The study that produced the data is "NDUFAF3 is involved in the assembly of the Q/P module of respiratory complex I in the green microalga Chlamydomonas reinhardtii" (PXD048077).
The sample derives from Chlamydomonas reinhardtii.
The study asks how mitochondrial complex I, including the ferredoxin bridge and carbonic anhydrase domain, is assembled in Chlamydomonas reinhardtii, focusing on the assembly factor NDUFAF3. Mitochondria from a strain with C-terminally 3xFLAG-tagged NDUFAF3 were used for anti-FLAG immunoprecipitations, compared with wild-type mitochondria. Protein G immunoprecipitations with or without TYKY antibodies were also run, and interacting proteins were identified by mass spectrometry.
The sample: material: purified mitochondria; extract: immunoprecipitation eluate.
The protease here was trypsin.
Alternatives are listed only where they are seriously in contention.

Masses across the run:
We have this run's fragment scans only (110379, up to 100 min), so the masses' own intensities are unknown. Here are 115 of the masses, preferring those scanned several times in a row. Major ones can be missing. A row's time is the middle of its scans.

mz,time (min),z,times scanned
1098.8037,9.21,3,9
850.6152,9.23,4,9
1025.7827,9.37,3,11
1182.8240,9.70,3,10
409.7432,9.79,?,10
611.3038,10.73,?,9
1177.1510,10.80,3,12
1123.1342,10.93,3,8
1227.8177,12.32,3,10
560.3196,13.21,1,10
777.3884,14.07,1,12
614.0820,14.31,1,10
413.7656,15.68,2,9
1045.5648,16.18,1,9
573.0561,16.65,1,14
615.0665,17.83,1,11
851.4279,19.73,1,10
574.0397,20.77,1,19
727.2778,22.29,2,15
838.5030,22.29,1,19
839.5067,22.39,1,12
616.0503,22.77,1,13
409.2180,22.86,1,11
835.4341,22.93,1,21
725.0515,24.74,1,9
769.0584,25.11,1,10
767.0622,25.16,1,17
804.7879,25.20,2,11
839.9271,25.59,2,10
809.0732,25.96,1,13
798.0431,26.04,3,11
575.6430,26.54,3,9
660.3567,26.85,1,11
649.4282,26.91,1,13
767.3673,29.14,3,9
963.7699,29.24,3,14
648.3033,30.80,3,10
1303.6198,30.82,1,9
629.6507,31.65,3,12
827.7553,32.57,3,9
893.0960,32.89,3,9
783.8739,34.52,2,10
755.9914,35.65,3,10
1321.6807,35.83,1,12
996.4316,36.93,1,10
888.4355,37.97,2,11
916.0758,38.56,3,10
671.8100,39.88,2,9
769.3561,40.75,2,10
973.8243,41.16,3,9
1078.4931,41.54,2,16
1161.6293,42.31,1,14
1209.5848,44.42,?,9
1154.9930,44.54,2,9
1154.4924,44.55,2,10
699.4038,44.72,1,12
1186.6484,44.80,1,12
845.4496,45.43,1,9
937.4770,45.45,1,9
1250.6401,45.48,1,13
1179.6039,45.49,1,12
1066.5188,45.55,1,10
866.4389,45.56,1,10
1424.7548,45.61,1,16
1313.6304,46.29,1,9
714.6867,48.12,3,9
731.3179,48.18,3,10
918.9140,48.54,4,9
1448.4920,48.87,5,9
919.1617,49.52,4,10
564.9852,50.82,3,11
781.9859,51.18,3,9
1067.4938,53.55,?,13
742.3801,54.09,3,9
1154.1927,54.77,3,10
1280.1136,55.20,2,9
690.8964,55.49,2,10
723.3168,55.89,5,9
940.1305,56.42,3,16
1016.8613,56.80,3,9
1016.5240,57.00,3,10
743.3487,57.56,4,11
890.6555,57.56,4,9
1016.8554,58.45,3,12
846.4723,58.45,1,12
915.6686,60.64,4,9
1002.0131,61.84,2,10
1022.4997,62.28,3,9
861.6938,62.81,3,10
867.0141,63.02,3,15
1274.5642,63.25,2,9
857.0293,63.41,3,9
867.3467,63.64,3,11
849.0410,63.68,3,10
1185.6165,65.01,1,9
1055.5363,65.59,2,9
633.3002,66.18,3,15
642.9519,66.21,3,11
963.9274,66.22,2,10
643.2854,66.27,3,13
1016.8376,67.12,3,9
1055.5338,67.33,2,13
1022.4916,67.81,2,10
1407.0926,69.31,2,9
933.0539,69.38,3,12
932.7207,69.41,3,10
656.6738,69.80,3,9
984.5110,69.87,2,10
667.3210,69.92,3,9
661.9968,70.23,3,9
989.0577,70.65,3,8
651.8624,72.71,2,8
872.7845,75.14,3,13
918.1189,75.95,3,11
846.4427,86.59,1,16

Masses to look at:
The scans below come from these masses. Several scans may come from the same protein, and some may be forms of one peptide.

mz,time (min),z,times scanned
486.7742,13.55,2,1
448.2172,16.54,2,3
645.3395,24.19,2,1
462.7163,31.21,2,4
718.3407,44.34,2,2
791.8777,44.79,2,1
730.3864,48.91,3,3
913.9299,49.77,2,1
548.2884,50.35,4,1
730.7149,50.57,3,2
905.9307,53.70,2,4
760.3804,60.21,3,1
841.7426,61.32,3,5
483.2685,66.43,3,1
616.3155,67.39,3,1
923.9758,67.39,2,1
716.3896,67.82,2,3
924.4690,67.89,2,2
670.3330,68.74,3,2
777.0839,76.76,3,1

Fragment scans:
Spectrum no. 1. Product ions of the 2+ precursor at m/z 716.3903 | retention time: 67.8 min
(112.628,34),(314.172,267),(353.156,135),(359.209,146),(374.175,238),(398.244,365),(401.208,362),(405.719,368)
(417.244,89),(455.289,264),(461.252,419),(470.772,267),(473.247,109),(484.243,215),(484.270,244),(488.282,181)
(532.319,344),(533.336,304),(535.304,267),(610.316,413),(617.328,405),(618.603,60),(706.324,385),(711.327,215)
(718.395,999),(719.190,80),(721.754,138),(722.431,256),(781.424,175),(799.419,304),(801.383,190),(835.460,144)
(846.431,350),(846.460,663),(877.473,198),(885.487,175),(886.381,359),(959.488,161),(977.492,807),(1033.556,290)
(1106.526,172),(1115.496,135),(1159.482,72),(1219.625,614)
Peptide matches:
#1 LVLEMQGEIIMR, secure, 99%
Peak labels:
(112.628,34) [?],(314.172,267) [?],(353.156,135) [?],(359.209,146) [?],(374.175,238) [internal LEM],(398.244,365) [?],(401.208,362) [?],(405.719,368) [?]
(417.244,89) [?],(455.289,264) [b4],(461.252,419) [?],(470.772,267) [?],(473.247,109) [internal VLEM],(484.243,215) [?],(484.270,244) [?],(488.282,181) [?]
(532.319,344) [?],(533.336,304) [?],(535.304,267) [?],(610.316,413) [y10++],(617.328,405) [?],(618.603,60) [?],(706.324,385) [?],(711.327,215) [?]
(718.395,999) [y6],(719.190,80) [?],(721.754,138) [?],(722.431,256) [?],(781.424,175) [?],(799.419,304) [?],(801.383,190) [?],(835.460,144) [?]
(846.431,350) [?],(846.460,663) [y7],(877.473,198) [?],(885.487,175) [?],(886.381,359) [?],(959.488,161) [y8-H2O],(977.492,807) [y8],(1033.556,290) [?]
(1106.526,172) [y9],(1115.496,135) [?],(1159.482,72) [?],(1219.625,614) [y10]

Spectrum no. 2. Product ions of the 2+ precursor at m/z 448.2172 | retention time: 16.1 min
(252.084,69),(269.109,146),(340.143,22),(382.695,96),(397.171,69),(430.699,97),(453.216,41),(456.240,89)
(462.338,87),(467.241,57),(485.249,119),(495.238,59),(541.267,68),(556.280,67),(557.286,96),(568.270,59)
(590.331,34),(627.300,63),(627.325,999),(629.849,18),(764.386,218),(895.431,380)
Peptide matches:
#1 MHAAYFR, secure, 98%
Peak labels:
(252.084,69) [?],(269.109,146) [b2],(340.143,22) [b3],(382.695,96) [y6++],(397.171,69) [?],(430.699,97) [?],(453.216,41) [internal AAYF],(456.240,89) [?]
(462.338,87) [?],(467.241,57) [y3-H2O],(485.249,119) [y3],(495.238,59) [?],(541.267,68) [?],(556.280,67) [y4],(557.286,96) [?],(568.270,59) [?]
(590.331,34) [?],(627.300,63) [?],(627.325,999) [y5],(629.849,18) [?],(764.386,218) [y6],(895.431,380) [?]

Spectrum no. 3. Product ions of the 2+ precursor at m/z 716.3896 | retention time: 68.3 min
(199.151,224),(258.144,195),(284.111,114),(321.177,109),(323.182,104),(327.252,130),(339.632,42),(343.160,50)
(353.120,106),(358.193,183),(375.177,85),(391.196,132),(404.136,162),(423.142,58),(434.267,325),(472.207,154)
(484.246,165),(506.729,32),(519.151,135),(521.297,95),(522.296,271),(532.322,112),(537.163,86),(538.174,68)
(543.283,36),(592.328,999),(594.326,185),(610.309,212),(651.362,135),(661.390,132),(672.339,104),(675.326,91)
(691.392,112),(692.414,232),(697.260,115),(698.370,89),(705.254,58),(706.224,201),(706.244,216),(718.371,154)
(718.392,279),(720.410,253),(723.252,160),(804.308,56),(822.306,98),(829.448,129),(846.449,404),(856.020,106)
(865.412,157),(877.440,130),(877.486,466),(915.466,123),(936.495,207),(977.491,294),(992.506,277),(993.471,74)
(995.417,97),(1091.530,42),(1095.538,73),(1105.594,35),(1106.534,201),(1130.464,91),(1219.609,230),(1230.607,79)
The same precursor as scan 1 and at about the same time. Shared peaks include scan 1's y6, y7, y8, y9, y10 and y10++.
Peptide matches:
#1 LVLEMQGEIIMR, secure, 99%
Peak labels:
(199.151,224) [?],(258.144,195) [?],(284.111,114) [?],(321.177,109) [?],(323.182,104) [?],(327.252,130) [?],(339.632,42) [?],(343.160,50) [?]
(353.120,106) [?],(358.193,183) [?],(375.177,85) [?],(391.196,132) [?],(404.136,162) [?],(423.142,58) [?],(434.267,325) [?],(472.207,154) [?]
(484.246,165) [?],(506.729,32) [?],(519.151,135) [?],(521.297,95) [?],(522.296,271) [?],(532.322,112) [y4],(537.163,86) [?],(538.174,68) [?]
(543.283,36) [?],(592.328,999) [?],(594.326,185) [?],(610.309,212) [y10++],(651.362,135) [?],(661.390,132) [?],(672.339,104) [?],(675.326,91) [?]
(691.392,112) [?],(692.414,232) [?],(697.260,115) [?],(698.370,89) [?],(705.254,58) [?],(706.224,201) [?],(706.244,216) [?],(718.371,154) [?]
(718.392,279) [y6],(720.410,253) [?],(723.252,160) [?],(804.308,56) [?],(822.306,98) [?],(829.448,129) [?],(846.449,404) [y7],(856.020,106) [?]
(865.412,157) [?],(877.440,130) [?],(877.486,466) [?],(915.466,123) [?],(936.495,207) [?],(977.491,294) [y8],(992.506,277) [?],(993.471,74) [?]
(995.417,97) [?],(1091.530,42) [?],(1095.538,73) [?],(1105.594,35) [?],(1106.534,201) [y9],(1130.464,91) [?],(1219.609,230) [y10],(1230.607,79) [?]

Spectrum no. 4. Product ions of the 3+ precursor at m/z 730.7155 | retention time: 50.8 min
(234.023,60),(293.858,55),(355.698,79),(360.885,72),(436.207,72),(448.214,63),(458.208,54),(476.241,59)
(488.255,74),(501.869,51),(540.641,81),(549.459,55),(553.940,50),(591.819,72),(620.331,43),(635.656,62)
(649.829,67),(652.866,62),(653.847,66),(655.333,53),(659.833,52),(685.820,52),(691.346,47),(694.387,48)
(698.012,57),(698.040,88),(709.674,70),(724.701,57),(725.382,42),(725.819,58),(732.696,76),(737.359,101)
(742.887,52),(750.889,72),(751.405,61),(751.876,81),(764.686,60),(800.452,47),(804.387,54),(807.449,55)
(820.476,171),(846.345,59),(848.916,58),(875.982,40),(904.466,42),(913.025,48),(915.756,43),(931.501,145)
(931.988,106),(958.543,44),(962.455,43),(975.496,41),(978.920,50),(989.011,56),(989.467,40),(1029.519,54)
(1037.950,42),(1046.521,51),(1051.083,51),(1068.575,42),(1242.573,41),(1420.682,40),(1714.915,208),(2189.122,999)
Peptide matches:
#1 VNN[Deamidated]FTLNFGPQHPAAHGVLR, favoured, 70%
#2 VN[Deamidated]NFTLNFGPQHPAAHGVLR, outside chance, 15%
#3 another sequence or form, outside chance, 15%
Peak labels (best match):
(234.023,60) [?],(293.858,55) [?],(355.698,79) [?],(360.885,72) [?],(436.207,72) [?],(448.214,63) [?],(458.208,54) [b4-H2O],(476.241,59) [?]
(488.255,74) [?],(501.869,51) [?],(540.641,81) [?],(549.459,55) [?],(553.940,50) [?],(591.819,72) [y11++],(620.331,43) [y12++],(635.656,62) [?]
(649.829,67) [?],(652.866,62) [?],(653.847,66) [?],(655.333,53) [?],(659.833,52) [?],(685.820,52) [b12++],(691.346,47) [?],(694.387,48) [?]
(698.012,57) [?],(698.040,88) [?],(709.674,70) [?],(724.701,57) [precursor-H2O+++],(725.382,42) [?],(725.819,58) [?],(732.696,76) [?],(737.359,101) [?]
(742.887,52) [?],(750.889,72) [y14++],(751.405,61) [?],(751.876,81) [?],(764.686,60) [?],(800.452,47) [?],(804.387,54) [b7],(807.449,55) [y15++]
(820.476,171) [y8],(846.345,59) [?],(848.916,58) [?],(875.982,40) [?],(904.466,42) [?],(913.025,48) [?],(915.756,43) [?],(931.501,145) [y17++]
(931.988,106) [?],(958.543,44) [?],(962.455,43) [?],(975.496,41) [?],(978.920,50) [?],(989.011,56) [y18++],(989.467,40) [?],(1029.519,54) [?]
(1037.950,42) [?],(1046.521,51) [?],(1051.083,51) [?],(1068.575,42) [y10-NH3],(1242.573,41) [?],(1420.682,40) [?],(1714.915,208) [y16],(2189.122,999) [?]

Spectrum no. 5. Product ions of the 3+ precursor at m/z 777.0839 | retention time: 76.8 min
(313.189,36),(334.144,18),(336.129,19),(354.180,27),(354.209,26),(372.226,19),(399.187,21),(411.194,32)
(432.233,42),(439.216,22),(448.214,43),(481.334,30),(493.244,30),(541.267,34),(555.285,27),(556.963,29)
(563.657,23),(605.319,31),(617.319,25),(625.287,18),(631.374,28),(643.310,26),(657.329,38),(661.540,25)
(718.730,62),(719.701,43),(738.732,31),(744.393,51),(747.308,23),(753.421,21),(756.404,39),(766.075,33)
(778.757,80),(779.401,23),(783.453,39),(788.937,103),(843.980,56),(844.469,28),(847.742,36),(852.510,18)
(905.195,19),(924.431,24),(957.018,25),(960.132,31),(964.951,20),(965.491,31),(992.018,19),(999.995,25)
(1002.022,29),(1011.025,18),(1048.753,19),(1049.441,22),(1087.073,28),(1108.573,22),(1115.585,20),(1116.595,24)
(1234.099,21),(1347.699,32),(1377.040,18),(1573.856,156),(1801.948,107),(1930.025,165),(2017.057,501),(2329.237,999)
Peptide matches:
#1 VGGVSQDLPIGLLRDVYDWAR, probable, 90%
Peak labels:
(313.189,36) [b4],(334.144,18) [?],(336.129,19) [?],(354.180,27) [?],(354.209,26) [?],(372.226,19) [?],(399.187,21) [?],(411.194,32) [?]
(432.233,42) [y3],(439.216,22) [?],(448.214,43) [?],(481.334,30) [?],(493.244,30) [?],(541.267,34) [?],(555.285,27) [?],(556.963,29) [?]
(563.657,23) [?],(605.319,31) [?],(617.319,25) [?],(625.287,18) [b7-H2O],(631.374,28) [?],(643.310,26) [b7],(657.329,38) [?],(661.540,25) [?]
(718.730,62) [?],(719.701,43) [?],(738.732,31) [?],(744.393,51) [?],(747.308,23) [?],(753.421,21) [?],(756.404,39) [?],(766.075,33) [?]
(778.757,80) [?],(779.401,23) [?],(783.453,39) [?],(788.937,103) [?],(843.980,56) [y14++],(844.469,28) [?],(847.742,36) [?],(852.510,18) [?]
(905.195,19) [?],(924.431,24) [y7],(957.018,25) [y16-NH3++],(960.132,31) [?],(964.951,20) [?],(965.491,31) [?],(992.018,19) [?],(999.995,25) [?]
(1002.022,29) [?],(1011.025,18) [?],(1048.753,19) [?],(1049.441,22) [?],(1087.073,28) [y19++],(1108.573,22) [?],(1115.585,20) [y20++],(1116.595,24) [?]
(1234.099,21) [?],(1347.699,32) [?],(1377.040,18) [?],(1573.856,156) [y13],(1801.948,107) [y15],(1930.025,165) [y16],(2017.057,501) [y17],(2329.237,999) [precursor]

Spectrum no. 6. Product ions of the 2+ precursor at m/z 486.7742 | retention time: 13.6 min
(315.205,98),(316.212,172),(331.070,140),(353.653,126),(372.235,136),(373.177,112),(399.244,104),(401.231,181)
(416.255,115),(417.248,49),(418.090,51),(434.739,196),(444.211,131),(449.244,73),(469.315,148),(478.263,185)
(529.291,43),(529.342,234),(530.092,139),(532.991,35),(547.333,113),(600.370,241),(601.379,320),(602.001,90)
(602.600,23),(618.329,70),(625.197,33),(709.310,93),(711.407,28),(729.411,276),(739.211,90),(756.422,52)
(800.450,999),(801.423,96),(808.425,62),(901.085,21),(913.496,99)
Peptide matches:
#1 ATAEALTPAK, secure, 99%
Peak labels:
(315.205,98) [y3],(316.212,172) [?],(331.070,140) [?],(353.653,126) [?],(372.235,136) [?],(373.177,112) [b4],(399.244,104) [?],(401.231,181) [?]
(416.255,115) [y4],(417.248,49) [?],(418.090,51) [?],(434.739,196) [?],(444.211,131) [b5],(449.244,73) [?],(469.315,148) [?],(478.263,185) [precursor-NH3++]
(529.291,43) [?],(529.342,234) [y5],(530.092,139) [?],(532.991,35) [?],(547.333,113) [?],(600.370,241) [y6],(601.379,320) [?],(602.001,90) [?]
(602.600,23) [?],(618.329,70) [?],(625.197,33) [?],(709.310,93) [?],(711.407,28) [y7-H2O],(729.411,276) [y7],(739.211,90) [?],(756.422,52) [?]
(800.450,999) [y8],(801.423,96) [?],(808.425,62) [b9-H2O],(901.085,21) [?],(913.496,99) [?]

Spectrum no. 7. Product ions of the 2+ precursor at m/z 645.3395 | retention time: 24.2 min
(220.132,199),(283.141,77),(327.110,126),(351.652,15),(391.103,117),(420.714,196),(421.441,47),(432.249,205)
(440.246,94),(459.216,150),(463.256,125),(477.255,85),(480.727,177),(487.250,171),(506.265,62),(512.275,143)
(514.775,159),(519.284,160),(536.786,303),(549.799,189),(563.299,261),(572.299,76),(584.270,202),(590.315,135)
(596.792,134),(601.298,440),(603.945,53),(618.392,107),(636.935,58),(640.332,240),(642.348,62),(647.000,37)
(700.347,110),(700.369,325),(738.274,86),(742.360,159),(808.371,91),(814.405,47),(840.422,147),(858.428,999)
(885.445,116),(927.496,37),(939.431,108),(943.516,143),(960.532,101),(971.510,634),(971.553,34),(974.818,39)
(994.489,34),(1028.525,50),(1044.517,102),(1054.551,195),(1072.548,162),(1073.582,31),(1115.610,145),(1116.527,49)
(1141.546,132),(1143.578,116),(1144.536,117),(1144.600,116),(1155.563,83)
Peptide matches:
#1 ERTVDVGTITAQ, secure, 98%
Peak labels:
(220.132,199) [?],(283.141,77) [?],(327.110,126) [?],(351.652,15) [?],(391.103,117) [?],(420.714,196) [b8-H2O++],(421.441,47) [?],(432.249,205) [y4]
(440.246,94) [?],(459.216,150) [?],(463.256,125) [?],(477.255,85) [b9-H2O++],(480.727,177) [?],(487.250,171) [?],(506.265,62) [?],(512.275,143) [?]
(514.775,159) [?],(519.284,160) [?],(536.786,303) [b10++],(549.799,189) [?],(563.299,261) [b11-H2O++],(572.299,76) [b11++],(584.270,202) [b5-NH3],(590.315,135) [y6]
(596.792,134) [?],(601.298,440) [b5],(603.945,53) [?],(618.392,107) [?],(636.935,58) [?],(640.332,240) [?],(642.348,62) [?],(647.000,37) [?]
(700.347,110) [?],(700.369,325) [b6],(738.274,86) [?],(742.360,159) [?],(808.371,91) [?],(814.405,47) [?],(840.422,147) [b8-H2O],(858.428,999) [b8]
(885.445,116) [?],(927.496,37) [?],(939.431,108) [?],(943.516,143) [a9],(960.532,101) [?],(971.510,634) [b9],(971.553,34) [?],(974.818,39) [?]
(994.489,34) [?],(1028.525,50) [?],(1044.517,102) [?],(1054.551,195) [b10-H2O],(1072.548,162) [b10],(1073.582,31) [?],(1115.610,145) [a11],(1116.527,49) [?]
(1141.546,132) [?],(1143.578,116) [b11],(1144.536,117) [?],(1144.600,116) [?],(1155.563,83) [?]

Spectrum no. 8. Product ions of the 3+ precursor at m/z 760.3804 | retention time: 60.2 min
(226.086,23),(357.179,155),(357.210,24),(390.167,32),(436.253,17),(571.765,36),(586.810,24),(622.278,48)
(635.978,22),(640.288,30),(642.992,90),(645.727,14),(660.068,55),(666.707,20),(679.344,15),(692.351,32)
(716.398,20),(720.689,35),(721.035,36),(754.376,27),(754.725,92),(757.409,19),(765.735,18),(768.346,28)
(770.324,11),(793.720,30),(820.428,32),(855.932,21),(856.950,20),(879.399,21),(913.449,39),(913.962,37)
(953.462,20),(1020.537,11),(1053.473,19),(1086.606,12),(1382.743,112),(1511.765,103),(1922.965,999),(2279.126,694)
Peptide matches:
#1 ENLPDAQEPLWDRAPLMQR, probable, 90%
Peak labels:
(226.086,23) [b2-H2O],(357.179,155) [b3],(357.210,24) [?],(390.167,32) [?],(436.253,17) [y7++],(571.765,36) [?],(586.810,24) [y9++],(622.278,48) [b6-H2O]
(635.978,22) [?],(640.288,30) [b6],(642.992,90) [?],(645.727,14) [?],(660.068,55) [?],(666.707,20) [?],(679.344,15) [?],(692.351,32) [?]
(716.398,20) [?],(720.689,35) [?],(721.035,36) [?],(754.376,27) [precursor-H2O+++],(754.725,92) [?],(757.409,19) [?],(765.735,18) [?],(768.346,28) [b7]
(770.324,11) [?],(793.720,30) [?],(820.428,32) [y13++],(855.932,21) [y14++],(856.950,20) [?],(879.399,21) [b8-H2O],(913.449,39) [y15++],(913.962,37) [?]
(953.462,20) [y16-NH3++],(1020.537,11) [?],(1053.473,19) [?],(1086.606,12) [?],(1382.743,112) [y11],(1511.765,103) [y12],(1922.965,999) [y16],(2279.126,694) [precursor]

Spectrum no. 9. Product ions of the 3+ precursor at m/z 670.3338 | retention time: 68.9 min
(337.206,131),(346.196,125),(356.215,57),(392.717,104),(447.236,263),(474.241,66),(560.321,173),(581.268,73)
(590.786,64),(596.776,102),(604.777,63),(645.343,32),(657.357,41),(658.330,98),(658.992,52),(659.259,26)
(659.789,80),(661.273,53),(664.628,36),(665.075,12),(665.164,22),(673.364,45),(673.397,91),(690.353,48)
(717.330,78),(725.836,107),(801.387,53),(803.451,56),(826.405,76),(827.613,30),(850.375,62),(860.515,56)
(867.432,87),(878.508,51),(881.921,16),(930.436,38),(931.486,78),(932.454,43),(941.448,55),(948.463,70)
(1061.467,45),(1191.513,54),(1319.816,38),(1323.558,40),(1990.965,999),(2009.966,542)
Peptide matches:
#1 QFASRLDEMEELLTGNR, probable, 90%
Peak labels:
(337.206,131) [y6++],(346.196,125) [?],(356.215,57) [?],(392.717,104) [y7-H2O++],(447.236,263) [y4],(474.241,66) [b8++],(560.321,173) [y5],(581.268,73) [?]
(590.786,64) [?],(596.776,102) [?],(604.777,63) [?],(645.343,32) [?],(657.357,41) [?],(658.330,98) [?],(658.992,52) [?],(659.259,26) [?]
(659.789,80) [b11-H2O++],(661.273,53) [?],(664.628,36) [?],(665.075,12) [?],(665.164,22) [?],(673.364,45) [?],(673.397,91) [y6],(690.353,48) [?]
(717.330,78) [?],(725.836,107) [?],(801.387,53) [b7-NH3],(803.451,56) [?],(826.405,76) [?],(827.613,30) [?],(850.375,62) [?],(860.515,56) [?]
(867.432,87) [y15++],(878.508,51) [?],(881.921,16) [?],(930.436,38) [b8-NH3],(931.486,78) [y8],(932.454,43) [y16-NH3++],(941.448,55) [?],(948.463,70) [?]
(1061.467,45) [b9-NH3],(1191.513,54) [?],(1319.816,38) [?],(1323.558,40) [?],(1990.965,999) [?],(2009.966,542) [?]

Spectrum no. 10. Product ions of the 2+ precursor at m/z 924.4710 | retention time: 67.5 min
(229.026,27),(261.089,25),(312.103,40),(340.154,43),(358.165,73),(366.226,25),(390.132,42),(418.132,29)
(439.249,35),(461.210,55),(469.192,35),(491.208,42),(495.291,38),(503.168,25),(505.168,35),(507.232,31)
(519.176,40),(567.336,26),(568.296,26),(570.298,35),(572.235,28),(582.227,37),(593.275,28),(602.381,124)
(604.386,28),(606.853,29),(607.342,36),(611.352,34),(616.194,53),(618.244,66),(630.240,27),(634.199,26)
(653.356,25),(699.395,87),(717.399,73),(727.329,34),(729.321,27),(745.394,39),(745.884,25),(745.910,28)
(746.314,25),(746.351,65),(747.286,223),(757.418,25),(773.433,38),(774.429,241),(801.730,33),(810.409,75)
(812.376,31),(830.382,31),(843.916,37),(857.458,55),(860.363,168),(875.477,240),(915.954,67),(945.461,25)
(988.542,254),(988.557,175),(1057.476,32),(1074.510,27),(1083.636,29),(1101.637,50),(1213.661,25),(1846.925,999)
Peptide matches:
#1 LDEMEELLTGN[Deamidated]RIWK, probable, 95%
Peak labels:
(229.026,27) [?],(261.089,25) [?],(312.103,40) [?],(340.154,43) [b3-H2O],(358.165,73) [b3],(366.226,25) [?],(390.132,42) [internal EME],(418.132,29) [?]
(439.249,35) [?],(461.210,55) [?],(469.192,35) [?],(491.208,42) [?],(495.291,38) [?],(503.168,25) [?],(505.168,35) [?],(507.232,31) [?]
(519.176,40) [internal EMEE],(567.336,26) [?],(568.296,26) [?],(570.298,35) [?],(572.235,28) [?],(582.227,37) [?],(593.275,28) [?],(602.381,124) [y4]
(604.386,28) [?],(606.853,29) [?],(607.342,36) [y10-NH3++],(611.352,34) [?],(616.194,53) [?],(618.244,66) [b5],(630.240,27) [?],(634.199,26) [?]
(653.356,25) [?],(699.395,87) [?],(717.399,73) [y5],(727.329,34) [?],(729.321,27) [?],(745.394,39) [?],(745.884,25) [y12++],(745.910,28) [?]
(746.314,25) [?],(746.351,65) [?],(747.286,223) [b6],(757.418,25) [?],(773.433,38) [?],(774.429,241) [y6],(801.730,33) [?],(810.409,75) [y13++]
(812.376,31) [?],(830.382,31) [?],(843.916,37) [?],(857.458,55) [y7-H2O],(860.363,168) [b7],(875.477,240) [y7],(915.954,67) [precursor-NH3++],(945.461,25) [?]
(988.542,254) [?],(988.557,175) [y8],(1057.476,32) [?],(1074.510,27) [b9],(1083.636,29) [y9-H2O],(1101.637,50) [y9],(1213.661,25) [y10-NH3],(1846.925,999) [?]

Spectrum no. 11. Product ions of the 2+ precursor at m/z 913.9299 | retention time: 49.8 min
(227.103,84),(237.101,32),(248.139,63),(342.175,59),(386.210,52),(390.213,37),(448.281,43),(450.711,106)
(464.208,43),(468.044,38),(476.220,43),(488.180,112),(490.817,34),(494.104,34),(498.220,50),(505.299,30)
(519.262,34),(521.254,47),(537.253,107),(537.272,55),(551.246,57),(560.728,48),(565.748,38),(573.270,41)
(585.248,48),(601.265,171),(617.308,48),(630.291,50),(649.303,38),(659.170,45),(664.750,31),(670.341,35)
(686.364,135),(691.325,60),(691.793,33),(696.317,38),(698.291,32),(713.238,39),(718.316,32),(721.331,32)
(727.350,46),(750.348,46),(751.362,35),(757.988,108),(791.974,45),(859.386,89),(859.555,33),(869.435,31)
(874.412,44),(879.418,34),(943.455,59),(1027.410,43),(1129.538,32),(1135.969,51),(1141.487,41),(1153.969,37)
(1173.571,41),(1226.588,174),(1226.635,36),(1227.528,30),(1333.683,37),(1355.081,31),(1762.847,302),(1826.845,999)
Peptide matches:
#1 M[Oxidation]PENLPDAQEPLWDR, secure, 99%
Peak labels:
(227.103,84) [?],(237.101,32) [?],(248.139,63) [?],(342.175,59) [?],(386.210,52) [?],(390.213,37) [?],(448.281,43) [?],(450.711,106) [?]
(464.208,43) [?],(468.044,38) [?],(476.220,43) [y3],(488.180,112) [b4],(490.817,34) [?],(494.104,34) [?],(498.220,50) [?],(505.299,30) [?]
(519.262,34) [?],(521.254,47) [?],(537.253,107) [?],(537.272,55) [?],(551.246,57) [?],(560.728,48) [?],(565.748,38) [?],(573.270,41) [a5]
(585.248,48) [?],(601.265,171) [b5],(617.308,48) [?],(630.291,50) [?],(649.303,38) [?],(659.170,45) [?],(664.750,31) [?],(670.341,35) [y11++]
(686.364,135) [y5],(691.325,60) [?],(691.793,33) [?],(696.317,38) [?],(698.291,32) [?],(713.238,39) [?],(718.316,32) [?],(721.331,32) [?]
(727.350,46) [y12++],(750.348,46) [?],(751.362,35) [?],(757.988,108) [?],(791.974,45) [?],(859.386,89) [?],(859.555,33) [?],(869.435,31) [?]
(874.412,44) [?],(879.418,34) [?],(943.455,59) [y7],(1027.410,43) [?],(1129.538,32) [y9],(1135.969,51) [?],(1141.487,41) [b10],(1153.969,37) [?]
(1173.571,41) [?],(1226.588,174) [y10],(1226.635,36) [?],(1227.528,30) [?],(1333.683,37) [?],(1355.081,31) [?],(1762.847,302) [?],(1826.845,999) [precursor]

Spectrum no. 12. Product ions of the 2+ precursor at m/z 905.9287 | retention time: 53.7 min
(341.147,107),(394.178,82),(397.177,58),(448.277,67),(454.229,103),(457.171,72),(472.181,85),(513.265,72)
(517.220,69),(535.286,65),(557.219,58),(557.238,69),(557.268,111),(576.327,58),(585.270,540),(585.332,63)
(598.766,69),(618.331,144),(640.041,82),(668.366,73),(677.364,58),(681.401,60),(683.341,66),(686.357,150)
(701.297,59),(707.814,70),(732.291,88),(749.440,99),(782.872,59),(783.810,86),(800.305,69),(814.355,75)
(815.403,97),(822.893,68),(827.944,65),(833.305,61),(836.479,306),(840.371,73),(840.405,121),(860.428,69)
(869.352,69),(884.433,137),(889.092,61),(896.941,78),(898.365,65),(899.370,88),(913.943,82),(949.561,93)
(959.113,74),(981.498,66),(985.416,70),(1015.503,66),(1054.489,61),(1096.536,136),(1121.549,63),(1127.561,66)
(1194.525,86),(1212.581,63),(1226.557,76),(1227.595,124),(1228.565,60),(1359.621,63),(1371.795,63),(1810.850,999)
Against scan 11, this peptide measures about 16.00 Da lighter. Recurring here: scan 11's y5. Shifted by that mass: that scan's b4 to 472.18, b5 to 585.27.
Peptide matches:
#1 MPENLPDAQEPLWDR, probable, 90%
Peak labels:
(341.147,107) [?],(394.178,82) [?],(397.177,58) [?],(448.277,67) [?],(454.229,103) [?],(457.171,72) [?],(472.181,85) [b4],(513.265,72) [?]
(517.220,69) [?],(535.286,65) [?],(557.219,58) [?],(557.238,69) [?],(557.268,111) [?],(576.327,58) [?],(585.270,540) [b5],(585.332,63) [?]
(598.766,69) [?],(618.331,144) [?],(640.041,82) [?],(668.366,73) [?],(677.364,58) [?],(681.401,60) [?],(683.341,66) [?],(686.357,150) [y5]
(701.297,59) [?],(707.814,70) [?],(732.291,88) [?],(749.440,99) [?],(782.872,59) [y13-H2O++],(783.810,86) [?],(800.305,69) [?],(814.355,75) [?]
(815.403,97) [y6],(822.893,68) [?],(827.944,65) [?],(833.305,61) [?],(836.479,306) [?],(840.371,73) [?],(840.405,121) [y14++],(860.428,69) [?]
(869.352,69) [?],(884.433,137) [?],(889.092,61) [?],(896.941,78) [?],(898.365,65) [?],(899.370,88) [?],(913.943,82) [?],(949.561,93) [?]
(959.113,74) [?],(981.498,66) [?],(985.416,70) [?],(1015.503,66) [?],(1054.489,61) [?],(1096.536,136) [?],(1121.549,63) [?],(1127.561,66) [?]
(1194.525,86) [?],(1212.581,63) [?],(1226.557,76) [y10],(1227.595,124) [?],(1228.565,60) [?],(1359.621,63) [?],(1371.795,63) [?],(1810.850,999) [?]

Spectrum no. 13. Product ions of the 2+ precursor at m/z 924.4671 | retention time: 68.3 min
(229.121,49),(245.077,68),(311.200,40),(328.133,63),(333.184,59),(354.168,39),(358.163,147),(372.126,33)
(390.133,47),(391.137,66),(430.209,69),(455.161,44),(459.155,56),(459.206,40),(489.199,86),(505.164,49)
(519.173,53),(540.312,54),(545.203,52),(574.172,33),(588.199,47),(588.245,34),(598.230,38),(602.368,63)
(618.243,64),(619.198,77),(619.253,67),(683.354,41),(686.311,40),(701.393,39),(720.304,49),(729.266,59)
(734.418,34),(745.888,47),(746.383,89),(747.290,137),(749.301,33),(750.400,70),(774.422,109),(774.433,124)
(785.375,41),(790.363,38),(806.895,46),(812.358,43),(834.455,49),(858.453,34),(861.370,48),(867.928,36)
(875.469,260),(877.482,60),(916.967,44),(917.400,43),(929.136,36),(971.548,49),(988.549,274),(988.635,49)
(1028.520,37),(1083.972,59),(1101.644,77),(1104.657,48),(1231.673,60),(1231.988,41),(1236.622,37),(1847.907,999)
The same precursor as scan 10. The peaks in common include that scan's b5, b6, y4, y6, y7, y8, y9 and y12++.
Peptide matches:
#1 LDEMEELLTGN[Deamidated]RIWK, probable, 95%
Peak labels:
(229.121,49) [b2],(245.077,68) [?],(311.200,40) [?],(328.133,63) [?],(333.184,59) [?],(354.168,39) [?],(358.163,147) [b3],(372.126,33) [?]
(390.133,47) [internal EME],(391.137,66) [?],(430.209,69) [?],(455.161,44) [?],(459.155,56) [?],(459.206,40) [?],(489.199,86) [b4],(505.164,49) [?]
(519.173,53) [internal EMEE],(540.312,54) [?],(545.203,52) [?],(574.172,33) [?],(588.199,47) [?],(588.245,34) [?],(598.230,38) [?],(602.368,63) [y4]
(618.243,64) [b5],(619.198,77) [?],(619.253,67) [?],(683.354,41) [?],(686.311,40) [?],(701.393,39) [?],(720.304,49) [?],(729.266,59) [b6-H2O]
(734.418,34) [?],(745.888,47) [y12++],(746.383,89) [?],(747.290,137) [b6],(749.301,33) [?],(750.400,70) [?],(774.422,109) [y6],(774.433,124) [?]
(785.375,41) [?],(790.363,38) [?],(806.895,46) [?],(812.358,43) [?],(834.455,49) [?],(858.453,34) [y7-NH3],(861.370,48) [?],(867.928,36) [y14++]
(875.469,260) [y7],(877.482,60) [?],(916.967,44) [?],(917.400,43) [?],(929.136,36) [?],(971.548,49) [y8-NH3],(988.549,274) [y8],(988.635,49) [?]
(1028.520,37) [?],(1083.972,59) [?],(1101.644,77) [y9],(1104.657,48) [?],(1231.673,60) [?],(1231.988,41) [?],(1236.622,37) [?],(1847.907,999) [?]

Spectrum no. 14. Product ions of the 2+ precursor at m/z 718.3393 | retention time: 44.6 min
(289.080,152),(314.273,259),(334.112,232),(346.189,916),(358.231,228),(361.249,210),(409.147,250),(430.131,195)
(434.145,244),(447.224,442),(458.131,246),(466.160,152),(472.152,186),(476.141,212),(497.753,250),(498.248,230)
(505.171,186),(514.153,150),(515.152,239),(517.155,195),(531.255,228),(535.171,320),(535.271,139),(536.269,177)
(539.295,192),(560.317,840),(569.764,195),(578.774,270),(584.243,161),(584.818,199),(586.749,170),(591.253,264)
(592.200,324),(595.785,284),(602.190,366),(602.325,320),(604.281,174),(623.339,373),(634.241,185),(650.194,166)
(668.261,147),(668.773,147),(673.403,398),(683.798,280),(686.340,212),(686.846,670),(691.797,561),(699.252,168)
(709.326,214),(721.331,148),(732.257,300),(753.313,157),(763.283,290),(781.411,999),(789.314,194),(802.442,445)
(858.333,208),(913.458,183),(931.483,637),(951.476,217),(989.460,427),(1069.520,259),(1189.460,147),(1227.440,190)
Relative to scan 9, this peptide measures about 573.32 Da lighter. The peaks in common include that scan's y5, y6 and y8.
Peptide matches:
#1 LDEM[Oxidation]EELLTGNR, secure, 99%
Peak labels:
(289.080,152) [?],(314.273,259) [?],(334.112,232) [?],(346.189,916) [y3],(358.231,228) [?],(361.249,210) [?],(409.147,250) [?],(430.131,195) [?]
(434.145,244) [?],(447.224,442) [y4],(458.131,246) [?],(466.160,152) [?],(472.152,186) [?],(476.141,212) [?],(497.753,250) [?],(498.248,230) [?]
(505.171,186) [?],(514.153,150) [?],(515.152,239) [?],(517.155,195) [?],(531.255,228) [y9-NH3++],(535.171,320) [internal EM[Oxidation]EE],(535.271,139) [?],(536.269,177) [?]
(539.295,192) [?],(560.317,840) [y5],(569.764,195) [?],(578.774,270) [?],(584.243,161) [?],(584.818,199) [?],(586.749,170) [?],(591.253,264) [?]
(592.200,324) [?],(595.785,284) [?],(602.190,366) [?],(602.325,320) [?],(604.281,174) [y10++],(623.339,373) [?],(634.241,185) [b5],(650.194,166) [?]
(668.261,147) [?],(668.773,147) [?],(673.403,398) [y6],(683.798,280) [?],(686.340,212) [precursor-CH4SO++],(686.846,670) [?],(691.797,561) [?],(699.252,168) [?]
(709.326,214) [precursor-H2O++],(721.331,148) [?],(732.257,300) [?],(753.313,157) [?],(763.283,290) [b6],(781.411,999) [?],(789.314,194) [?],(802.442,445) [y7]
(858.333,208) [?],(913.458,183) [y8-H2O],(931.483,637) [y8],(951.476,217) [?],(989.460,427) [b8],(1069.520,259) [?],(1189.460,147) [?],(1227.440,190) [?]

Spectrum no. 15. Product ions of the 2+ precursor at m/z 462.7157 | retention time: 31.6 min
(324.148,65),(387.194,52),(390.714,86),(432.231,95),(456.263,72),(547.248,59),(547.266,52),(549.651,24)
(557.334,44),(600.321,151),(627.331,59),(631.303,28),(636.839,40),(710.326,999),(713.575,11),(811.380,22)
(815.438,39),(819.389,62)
Peptide matches:
#1 DVYDWAR, probable, 95%
Peak labels:
(324.148,65) [?],(387.194,52) [?],(390.714,86) [?],(432.231,95) [y3],(456.263,72) [?],(547.248,59) [?],(547.266,52) [y4],(549.651,24) [?]
(557.334,44) [?],(600.321,151) [?],(627.331,59) [?],(631.303,28) [?],(636.839,40) [?],(710.326,999) [y5],(713.575,11) [?],(811.380,22) [?]
(815.438,39) [?],(819.389,62) [?]

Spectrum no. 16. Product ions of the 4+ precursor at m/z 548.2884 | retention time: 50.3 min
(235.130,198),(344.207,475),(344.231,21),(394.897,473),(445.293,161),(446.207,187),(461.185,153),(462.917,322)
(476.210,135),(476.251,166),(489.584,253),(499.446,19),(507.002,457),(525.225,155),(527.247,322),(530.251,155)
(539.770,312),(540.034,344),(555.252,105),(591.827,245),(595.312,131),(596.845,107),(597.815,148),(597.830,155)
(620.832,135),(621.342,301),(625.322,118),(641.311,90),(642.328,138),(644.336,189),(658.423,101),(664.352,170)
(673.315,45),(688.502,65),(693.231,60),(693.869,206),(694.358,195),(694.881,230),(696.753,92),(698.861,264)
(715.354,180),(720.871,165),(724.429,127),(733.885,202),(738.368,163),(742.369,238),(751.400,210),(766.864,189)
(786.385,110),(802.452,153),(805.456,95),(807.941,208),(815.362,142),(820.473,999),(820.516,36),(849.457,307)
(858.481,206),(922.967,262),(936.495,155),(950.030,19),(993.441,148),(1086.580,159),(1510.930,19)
Peptide matches:
#1 VNNFTLN[Deamidated]FGPQHPAAHGVLR, outside chance, 15%
#2 VNNFTLNFGPQ[Deamidated]HPAAHGVLR, outside chance, 15%
#3 VN[Deamidated]NFTLNFGPQHPAAHGVLR, outside chance, 15%
#4 VNN[Deamidated]FTLNFGPQHPAAHGVLR, outside chance, 5%
#5 another sequence or form, uncertain, 50%
Peak labels (best match):
(235.130,198) [?],(344.207,475) [?],(344.231,21) [?],(394.897,473) [?],(445.293,161) [?],(446.207,187) [?],(461.185,153) [?],(462.917,322) [y13+++]
(476.210,135) [?],(476.251,166) [internal NFTL],(489.584,253) [?],(499.446,19) [?],(507.002,457) [?],(525.225,155) [?],(527.247,322) [?],(530.251,155) [?]
(539.770,312) [?],(540.034,344) [?],(555.252,105) [?],(591.827,245) [y11++],(595.312,131) [?],(596.845,107) [?],(597.815,148) [?],(597.830,155) [?]
(620.832,135) [?],(621.342,301) [?],(625.322,118) [?],(641.311,90) [?],(642.328,138) [?],(644.336,189) [?],(658.423,101) [?],(664.352,170) [?]
(673.315,45) [?],(688.502,65) [?],(693.231,60) [?],(693.869,206) [y13++],(694.358,195) [?],(694.881,230) [?],(696.753,92) [?],(698.861,264) [?]
(715.354,180) [?],(720.871,165) [?],(724.429,127) [?],(733.885,202) [?],(738.368,163) [?],(742.369,238) [?],(751.400,210) [y14++],(766.864,189) [?]
(786.385,110) [b7-H2O],(802.452,153) [?],(805.456,95) [?],(807.941,208) [y15++],(815.362,142) [?],(820.473,999) [y8],(820.516,36) [?],(849.457,307) [y16-H2O++]
(858.481,206) [?],(922.967,262) [y17-H2O++],(936.495,155) [?],(950.030,19) [?],(993.441,148) [?],(1086.580,159) [?],(1510.930,19) [?]

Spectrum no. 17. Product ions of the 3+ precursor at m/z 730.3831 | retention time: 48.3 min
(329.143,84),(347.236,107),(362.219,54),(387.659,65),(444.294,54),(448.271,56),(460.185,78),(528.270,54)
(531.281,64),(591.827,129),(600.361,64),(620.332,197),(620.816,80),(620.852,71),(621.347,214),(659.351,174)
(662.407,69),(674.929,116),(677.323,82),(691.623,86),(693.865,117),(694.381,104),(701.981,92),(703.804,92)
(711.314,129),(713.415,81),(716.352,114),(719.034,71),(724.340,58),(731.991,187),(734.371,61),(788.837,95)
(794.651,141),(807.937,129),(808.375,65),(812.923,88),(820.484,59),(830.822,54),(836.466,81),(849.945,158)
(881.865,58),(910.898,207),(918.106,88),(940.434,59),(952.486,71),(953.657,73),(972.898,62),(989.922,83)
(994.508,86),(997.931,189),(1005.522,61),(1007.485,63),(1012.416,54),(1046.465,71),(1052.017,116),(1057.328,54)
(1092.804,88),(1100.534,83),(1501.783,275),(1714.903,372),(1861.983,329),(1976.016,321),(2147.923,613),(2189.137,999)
Peptide matches:
#1 VNNFTLNFGPQHPAAHGVLR, probable, 90%
Peak labels:
(329.143,84) [?],(347.236,107) [?],(362.219,54) [y7++],(387.659,65) [?],(444.294,54) [y4],(448.271,56) [?],(460.185,78) [?],(528.270,54) [?]
(531.281,64) [?],(591.827,129) [y11++],(600.361,64) [?],(620.332,197) [y12++],(620.816,80) [?],(620.852,71) [?],(621.347,214) [?],(659.351,174) [?]
(662.407,69) [?],(674.929,116) [?],(677.323,82) [?],(691.623,86) [?],(693.865,117) [y13++],(694.381,104) [?],(701.981,92) [?],(703.804,92) [?]
(711.314,129) [?],(713.415,81) [?],(716.352,114) [?],(719.034,71) [?],(724.340,58) [?],(731.991,187) [?],(734.371,61) [?],(788.837,95) [?]
(794.651,141) [?],(807.937,129) [?],(808.375,65) [?],(812.923,88) [?],(820.484,59) [y8],(830.822,54) [?],(836.466,81) [?],(849.945,158) [?]
(881.865,58) [?],(910.898,207) [?],(918.106,88) [?],(940.434,59) [?],(952.486,71) [?],(953.657,73) [?],(972.898,62) [?],(989.922,83) [?]
(994.508,86) [?],(997.931,189) [?],(1005.522,61) [?],(1007.485,63) [b9],(1012.416,54) [?],(1046.465,71) [?],(1052.017,116) [?],(1057.328,54) [?]
(1092.804,88) [?],(1100.534,83) [?],(1501.783,275) [?],(1714.903,372) [y16],(1861.983,329) [y17],(1976.016,321) [y18],(2147.923,613) [?],(2189.137,999) [precursor]

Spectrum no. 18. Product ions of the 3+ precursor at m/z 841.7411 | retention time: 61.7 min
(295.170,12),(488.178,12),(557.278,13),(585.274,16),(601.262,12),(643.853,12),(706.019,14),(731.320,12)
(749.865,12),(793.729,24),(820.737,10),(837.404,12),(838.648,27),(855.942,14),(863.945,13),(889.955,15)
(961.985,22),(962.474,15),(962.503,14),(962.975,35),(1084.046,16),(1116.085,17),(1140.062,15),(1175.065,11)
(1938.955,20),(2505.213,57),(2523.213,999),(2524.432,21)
Peptide matches:
#1 M[Oxidation]PENLPDAQEPLWDRAPLMQR, probable, 90%
Peak labels:
(295.170,12) [?],(488.178,12) [b4],(557.278,13) [?],(585.274,16) [?],(601.262,12) [b5],(643.853,12) [?],(706.019,14) [?],(731.320,12) [?]
(749.865,12) [?],(793.729,24) [?],(820.737,10) [?],(837.404,12) [?],(838.648,27) [?],(855.942,14) [y14++],(863.945,13) [?],(889.955,15) [?]
(961.985,22) [y16++],(962.474,15) [?],(962.503,14) [?],(962.975,35) [?],(1084.046,16) [?],(1116.085,17) [?],(1140.062,15) [y19++],(1175.065,11) [b20++]
(1938.955,20) [?],(2505.213,57) [?],(2523.213,999) [precursor],(2524.432,21) [?]

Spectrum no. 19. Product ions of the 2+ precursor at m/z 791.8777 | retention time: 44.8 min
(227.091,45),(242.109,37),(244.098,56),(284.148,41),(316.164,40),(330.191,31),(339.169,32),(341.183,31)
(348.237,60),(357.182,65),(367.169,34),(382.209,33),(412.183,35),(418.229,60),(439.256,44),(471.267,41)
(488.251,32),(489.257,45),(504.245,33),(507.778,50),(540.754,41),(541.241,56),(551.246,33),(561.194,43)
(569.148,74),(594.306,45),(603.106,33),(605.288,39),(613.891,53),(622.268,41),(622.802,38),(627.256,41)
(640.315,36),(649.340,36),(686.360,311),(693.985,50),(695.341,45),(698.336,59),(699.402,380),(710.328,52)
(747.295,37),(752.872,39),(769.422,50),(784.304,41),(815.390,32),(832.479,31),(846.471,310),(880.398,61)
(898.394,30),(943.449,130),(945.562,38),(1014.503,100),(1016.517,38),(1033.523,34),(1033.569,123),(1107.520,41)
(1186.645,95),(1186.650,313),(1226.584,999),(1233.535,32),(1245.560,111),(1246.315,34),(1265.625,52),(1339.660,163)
Relative to scan 12, the neutral mass is about 228.10 Da lighter. Recurring here: that scan's y5, y6 and y10.
Peptide matches:
#1 ENLPDAQEPLWDR, secure, 99%
Peak labels:
(227.091,45) [?],(242.109,37) [?],(244.098,56) [?],(284.148,41) [?],(316.164,40) [?],(330.191,31) [?],(339.169,32) [b3-H2O],(341.183,31) [?]
(348.237,60) [?],(357.182,65) [b3],(367.169,34) [?],(382.209,33) [?],(412.183,35) [internal PDAQ],(418.229,60) [?],(439.256,44) [?],(471.267,41) [?]
(488.251,32) [?],(489.257,45) [?],(504.245,33) [?],(507.778,50) [?],(540.754,41) [?],(541.241,56) [?],(551.246,33) [b5-H2O],(561.194,43) [?]
(569.148,74) [?],(594.306,45) [?],(603.106,33) [?],(605.288,39) [y10-NH3++],(613.891,53) [?],(622.268,41) [?],(622.802,38) [?],(627.256,41) [?]
(640.315,36) [?],(649.340,36) [?],(686.360,311) [y5],(693.985,50) [?],(695.341,45) [?],(698.336,59) [?],(699.402,380) [?],(710.328,52) [?]
(747.295,37) [?],(752.872,39) [?],(769.422,50) [?],(784.304,41) [?],(815.390,32) [y6],(832.479,31) [?],(846.471,310) [?],(880.398,61) [?]
(898.394,30) [?],(943.449,130) [y7],(945.562,38) [?],(1014.503,100) [y8],(1016.517,38) [?],(1033.523,34) [?],(1033.569,123) [?],(1107.520,41) [b10]
(1186.645,95) [?],(1186.650,313) [?],(1226.584,999) [y10],(1233.535,32) [?],(1245.560,111) [?],(1246.315,34) [?],(1265.625,52) [?],(1339.660,163) [y11]

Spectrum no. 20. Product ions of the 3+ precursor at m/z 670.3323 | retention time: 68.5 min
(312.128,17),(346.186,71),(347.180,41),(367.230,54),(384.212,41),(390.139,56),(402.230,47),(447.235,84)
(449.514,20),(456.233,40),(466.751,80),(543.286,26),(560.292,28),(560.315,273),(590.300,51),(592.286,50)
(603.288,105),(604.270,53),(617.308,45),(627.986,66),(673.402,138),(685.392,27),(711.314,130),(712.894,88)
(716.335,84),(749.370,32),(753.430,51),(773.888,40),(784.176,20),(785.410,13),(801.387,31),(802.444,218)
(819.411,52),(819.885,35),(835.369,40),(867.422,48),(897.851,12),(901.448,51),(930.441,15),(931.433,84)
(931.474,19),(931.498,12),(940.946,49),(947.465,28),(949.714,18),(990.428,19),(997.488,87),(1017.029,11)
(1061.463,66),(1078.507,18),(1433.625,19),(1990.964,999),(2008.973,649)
The same precursor as scan 9 and at about the same time. The peaks in common include that scan's y4, y5, y6, y8 and y15++.
Peptide matches:
#1 QFASRLDEMEELLTGNR, secure, 99%
Peak labels:
(312.128,17) [?],(346.186,71) [y3],(347.180,41) [?],(367.230,54) [?],(384.212,41) [?],(390.139,56) [?],(402.230,47) [?],(447.235,84) [y4]
(449.514,20) [?],(456.233,40) [?],(466.751,80) [?],(543.286,26) [y5-NH3],(560.292,28) [?],(560.315,273) [y5],(590.300,51) [b5],(592.286,50) [?]
(603.288,105) [?],(604.270,53) [b10++],(617.308,45) [?],(627.986,66) [?],(673.402,138) [y6],(685.392,27) [?],(711.314,130) [?],(712.894,88) [?]
(716.335,84) [b12-H2O++],(749.370,32) [?],(753.430,51) [?],(773.888,40) [?],(784.176,20) [?],(785.410,13) [y7-NH3],(801.387,31) [b7-NH3],(802.444,218) [y7]
(819.411,52) [?],(819.885,35) [?],(835.369,40) [?],(867.422,48) [y15++],(897.851,12) [?],(901.448,51) [?],(930.441,15) [b8-NH3],(931.433,84) [?]
(931.474,19) [y8],(931.498,12) [?],(940.946,49) [y16++],(947.465,28) [b8],(949.714,18) [?],(990.428,19) [?],(997.488,87) [?],(1017.029,11) [?]
(1061.463,66) [b9-NH3],(1078.507,18) [b9],(1433.625,19) [?],(1990.964,999) [?],(2008.973,649) [precursor]

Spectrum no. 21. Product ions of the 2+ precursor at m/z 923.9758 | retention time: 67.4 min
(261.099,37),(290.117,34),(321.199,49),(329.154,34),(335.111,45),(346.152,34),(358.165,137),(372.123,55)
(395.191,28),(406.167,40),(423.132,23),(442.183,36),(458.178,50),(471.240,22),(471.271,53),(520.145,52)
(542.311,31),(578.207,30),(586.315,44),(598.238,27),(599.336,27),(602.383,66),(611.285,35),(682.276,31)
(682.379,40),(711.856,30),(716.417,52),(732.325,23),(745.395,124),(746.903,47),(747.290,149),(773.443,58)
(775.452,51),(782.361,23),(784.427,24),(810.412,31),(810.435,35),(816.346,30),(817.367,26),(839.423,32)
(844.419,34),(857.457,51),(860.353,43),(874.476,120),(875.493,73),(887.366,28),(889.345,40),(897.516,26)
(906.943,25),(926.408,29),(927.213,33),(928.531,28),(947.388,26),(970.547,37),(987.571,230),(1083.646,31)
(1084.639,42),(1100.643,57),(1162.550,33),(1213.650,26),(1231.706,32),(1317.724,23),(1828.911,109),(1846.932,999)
Against scan 13, the neutral mass is about 0.98 Da lighter. The peaks in common include that scan's b3, b6 and y4. Moved by the same mass, divided by the ion's charge: that scan's y6 to 773.44, y7 to 874.48, y8 to 987.57, y9 to 1100.64, y12++ to 745.40.
Peptide matches:
#1 LDEMEELLTGNRIWK, secure, 99%
Peak labels:
(261.099,37) [?],(290.117,34) [?],(321.199,49) [?],(329.154,34) [?],(335.111,45) [?],(346.152,34) [?],(358.165,137) [b3],(372.123,55) [?]
(395.191,28) [?],(406.167,40) [?],(423.132,23) [?],(442.183,36) [?],(458.178,50) [?],(471.240,22) [?],(471.271,53) [?],(520.145,52) [?]
(542.311,31) [y9-NH3++],(578.207,30) [?],(586.315,44) [?],(598.238,27) [?],(599.336,27) [?],(602.383,66) [y4],(611.285,35) [?],(682.276,31) [?]
(682.379,40) [?],(711.856,30) [?],(716.417,52) [y5],(732.325,23) [?],(745.395,124) [y12++],(746.903,47) [?],(747.290,149) [b6],(773.443,58) [y6]
(775.452,51) [?],(782.361,23) [?],(784.427,24) [?],(810.412,31) [?],(810.435,35) [?],(816.346,30) [?],(817.367,26) [?],(839.423,32) [?]
(844.419,34) [?],(857.457,51) [y7-NH3],(860.353,43) [?],(874.476,120) [y7],(875.493,73) [?],(887.366,28) [?],(889.345,40) [?],(897.516,26) [?]
(906.943,25) [?],(926.408,29) [?],(927.213,33) [?],(928.531,28) [?],(947.388,26) [?],(970.547,37) [y8-NH3],(987.571,230) [y8],(1083.646,31) [y9-NH3]
(1084.639,42) [?],(1100.643,57) [y9],(1162.550,33) [?],(1213.650,26) [?],(1231.706,32) [?],(1317.724,23) [?],(1828.911,109) [?],(1846.932,999) [precursor]

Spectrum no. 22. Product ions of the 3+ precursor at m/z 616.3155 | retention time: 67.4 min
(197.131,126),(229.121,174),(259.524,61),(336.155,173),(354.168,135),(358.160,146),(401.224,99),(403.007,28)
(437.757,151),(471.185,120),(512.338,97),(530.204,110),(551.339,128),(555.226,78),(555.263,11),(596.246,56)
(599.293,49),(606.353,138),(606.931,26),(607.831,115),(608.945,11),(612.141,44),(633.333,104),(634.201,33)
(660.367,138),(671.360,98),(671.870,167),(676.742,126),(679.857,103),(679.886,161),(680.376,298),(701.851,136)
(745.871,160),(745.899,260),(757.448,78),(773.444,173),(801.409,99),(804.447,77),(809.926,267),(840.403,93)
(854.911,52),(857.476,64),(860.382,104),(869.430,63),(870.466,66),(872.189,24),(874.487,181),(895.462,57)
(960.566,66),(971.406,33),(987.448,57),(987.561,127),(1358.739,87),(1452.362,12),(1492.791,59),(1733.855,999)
Same neutral mass as scan 21, in a different charge state and at about the same time. Recurring here: scan 21's b3, y6, y7 and y8.
Peptide matches:
#1 LDEMEELLTGNRIWK, secure, 99%
Peak labels:
(197.131,126) [?],(229.121,174) [b2],(259.524,61) [?],(336.155,173) [?],(354.168,135) [?],(358.160,146) [b3],(401.224,99) [?],(403.007,28) [?]
(437.757,151) [y7++],(471.185,120) [b4-H2O],(512.338,97) [?],(530.204,110) [?],(551.339,128) [?],(555.226,78) [?],(555.263,11) [?],(596.246,56) [?]
(599.293,49) [?],(606.353,138) [y10-H2O++],(606.931,26) [?],(607.831,115) [?],(608.945,11) [?],(612.141,44) [?],(633.333,104) [?],(634.201,33) [?]
(660.367,138) [?],(671.360,98) [y11-NH3++],(671.870,167) [?],(676.742,126) [?],(679.857,103) [?],(679.886,161) [y11++],(680.376,298) [?],(701.851,136) [?]
(745.871,160) [?],(745.899,260) [?],(757.448,78) [?],(773.444,173) [y6],(801.409,99) [y13-NH3++],(804.447,77) [?],(809.926,267) [y13++],(840.403,93) [?]
(854.911,52) [?],(857.476,64) [y7-NH3],(860.382,104) [b7],(869.430,63) [?],(870.466,66) [?],(872.189,24) [?],(874.487,181) [y7],(895.462,57) [?]
(960.566,66) [?],(971.406,33) [?],(987.448,57) [?],(987.561,127) [y8],(1358.739,87) [y11],(1452.362,12) [?],(1492.791,59) [?],(1733.855,999) [y14]

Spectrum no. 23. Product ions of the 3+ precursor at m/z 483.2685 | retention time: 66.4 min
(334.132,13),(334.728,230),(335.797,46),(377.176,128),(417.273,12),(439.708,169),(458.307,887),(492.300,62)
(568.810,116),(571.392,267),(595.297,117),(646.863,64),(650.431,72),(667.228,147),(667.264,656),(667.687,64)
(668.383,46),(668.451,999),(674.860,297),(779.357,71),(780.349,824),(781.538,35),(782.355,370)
Peptide matches:
#1 VGGVSQDLPIGLLR plus an aluminium ion in place of three protons (+23.958 Da), site not determined, uncertain, 40%
#2 another sequence or form, uncertain, 60%
Peak labels:
(334.132,13) [?],(334.728,230) [y6++],(335.797,46) [?],(377.176,128) [?],(417.273,12) [?],(439.708,169) [?],(458.307,887) [y4],(492.300,62) [?]
(568.810,116) [?],(571.392,267) [y5],(595.297,117) [?],(646.863,64) [?],(650.431,72) [?],(667.228,147) [?],(667.264,656) [b7],(667.687,64) [?]
(668.383,46) [?],(668.451,999) [y6],(674.860,297) [y13++],(779.357,71) [?],(780.349,824) [b8],(781.538,35) [y7],(782.355,370) [?]

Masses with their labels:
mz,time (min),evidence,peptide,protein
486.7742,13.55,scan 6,ATAEALTPAK,NADH dehydrogenase subunit 7 (Q6V9A8)
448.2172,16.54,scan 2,MHAAYFR,NADH dehydrogenase subunit 7 (Q6V9A8)
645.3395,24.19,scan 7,ERTVDVGTITAQ,NADH dehydrogenase subunit 7 (Q6V9A8)
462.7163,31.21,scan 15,DVYDWAR,NADH dehydrogenase subunit 7 (Q6V9A8)
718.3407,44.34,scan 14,LDEM[Oxidation]EELLTGNR,NADH dehydrogenase subunit 7 (Q6V9A8)
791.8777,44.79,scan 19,ENLPDAQEPLWDR,NADH dehydrogenase [ubiquinone] 1 alpha subcomplex assembly factor 3 (A0A2K3D3H9)
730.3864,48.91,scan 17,VNNFTLNFGPQHPAAHGVLR,NADH dehydrogenase subunit 7 (Q6V9A8)
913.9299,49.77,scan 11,M[Oxidation]PENLPDAQEPLWDR,NADH dehydrogenase [ubiquinone] 1 alpha subcomplex assembly factor 3 (A0A2K3D3H9)
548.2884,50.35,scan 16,VNNFTLN[Deamidated]FGPQHPAAHGVLR (only a guess),"NADH dehydrogenase subunit 7 (Q6V9A8), if the peptide is right"
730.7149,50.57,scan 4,VNN[Deamidated]FTLNFGPQHPAAHGVLR (site uncertain),NADH dehydrogenase subunit 7 (Q6V9A8)
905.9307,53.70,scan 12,MPENLPDAQEPLWDR,NADH dehydrogenase [ubiquinone] 1 alpha subcomplex assembly factor 3 (A0A2K3D3H9)
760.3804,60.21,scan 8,ENLPDAQEPLWDRAPLMQR,NADH dehydrogenase [ubiquinone] 1 alpha subcomplex assembly factor 3 (A0A2K3D3H9)
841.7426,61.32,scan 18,M[Oxidation]PENLPDAQEPLWDRAPLMQR,NADH dehydrogenase [ubiquinone] 1 alpha subcomplex assembly factor 3 (A0A2K3D3H9)
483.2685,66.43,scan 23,"VGGVSQDLPIGLLR, carrying an aluminium ion in place of three protons (+23.958 Da) at an undetermined site (only a guess)","NADH dehydrogenase subunit 7 (Q6V9A8), if the peptide is right"
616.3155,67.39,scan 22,LDEMEELLTGNRIWK,NADH dehydrogenase subunit 7 (Q6V9A8)
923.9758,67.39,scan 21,LDEMEELLTGNRIWK,NADH dehydrogenase subunit 7 (Q6V9A8)
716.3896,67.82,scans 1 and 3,LVLEMQGEIIMR,NADH dehydrogenase subunit 7 (Q6V9A8)
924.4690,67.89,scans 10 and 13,LDEMEELLTGN[Deamidated]RIWK,NADH dehydrogenase subunit 7 (Q6V9A8)
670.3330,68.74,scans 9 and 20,QFASRLDEMEELLTGNR,NADH dehydrogenase subunit 7 (Q6V9A8)
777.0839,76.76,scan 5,VGGVSQDLPIGLLRDVYDWAR,NADH dehydrogenase subunit 7 (Q6V9A8)

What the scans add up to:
- Scans 1, 2, 3, 4, 5, 6, 7, 9, 10, 13, 14, 15, 17, 20, 21 and 22: 10 peptides of NADH dehydrogenase subunit 7 (CHLRE_09g405850v5, Q6V9A8). These scans cover residues 71-112 and 226-285 of its 467 residues. Scans 16 and 23 may belong here too.
- Scans 8, 11, 12, 18 and 19: 4 peptides of NADH dehydrogenase [ubiquinone] 1 alpha subcomplex assembly factor 3 (CHLRE_12g496800v5, A0A2K3D3H9). These scans cover residues 120-140 of its 144 residues.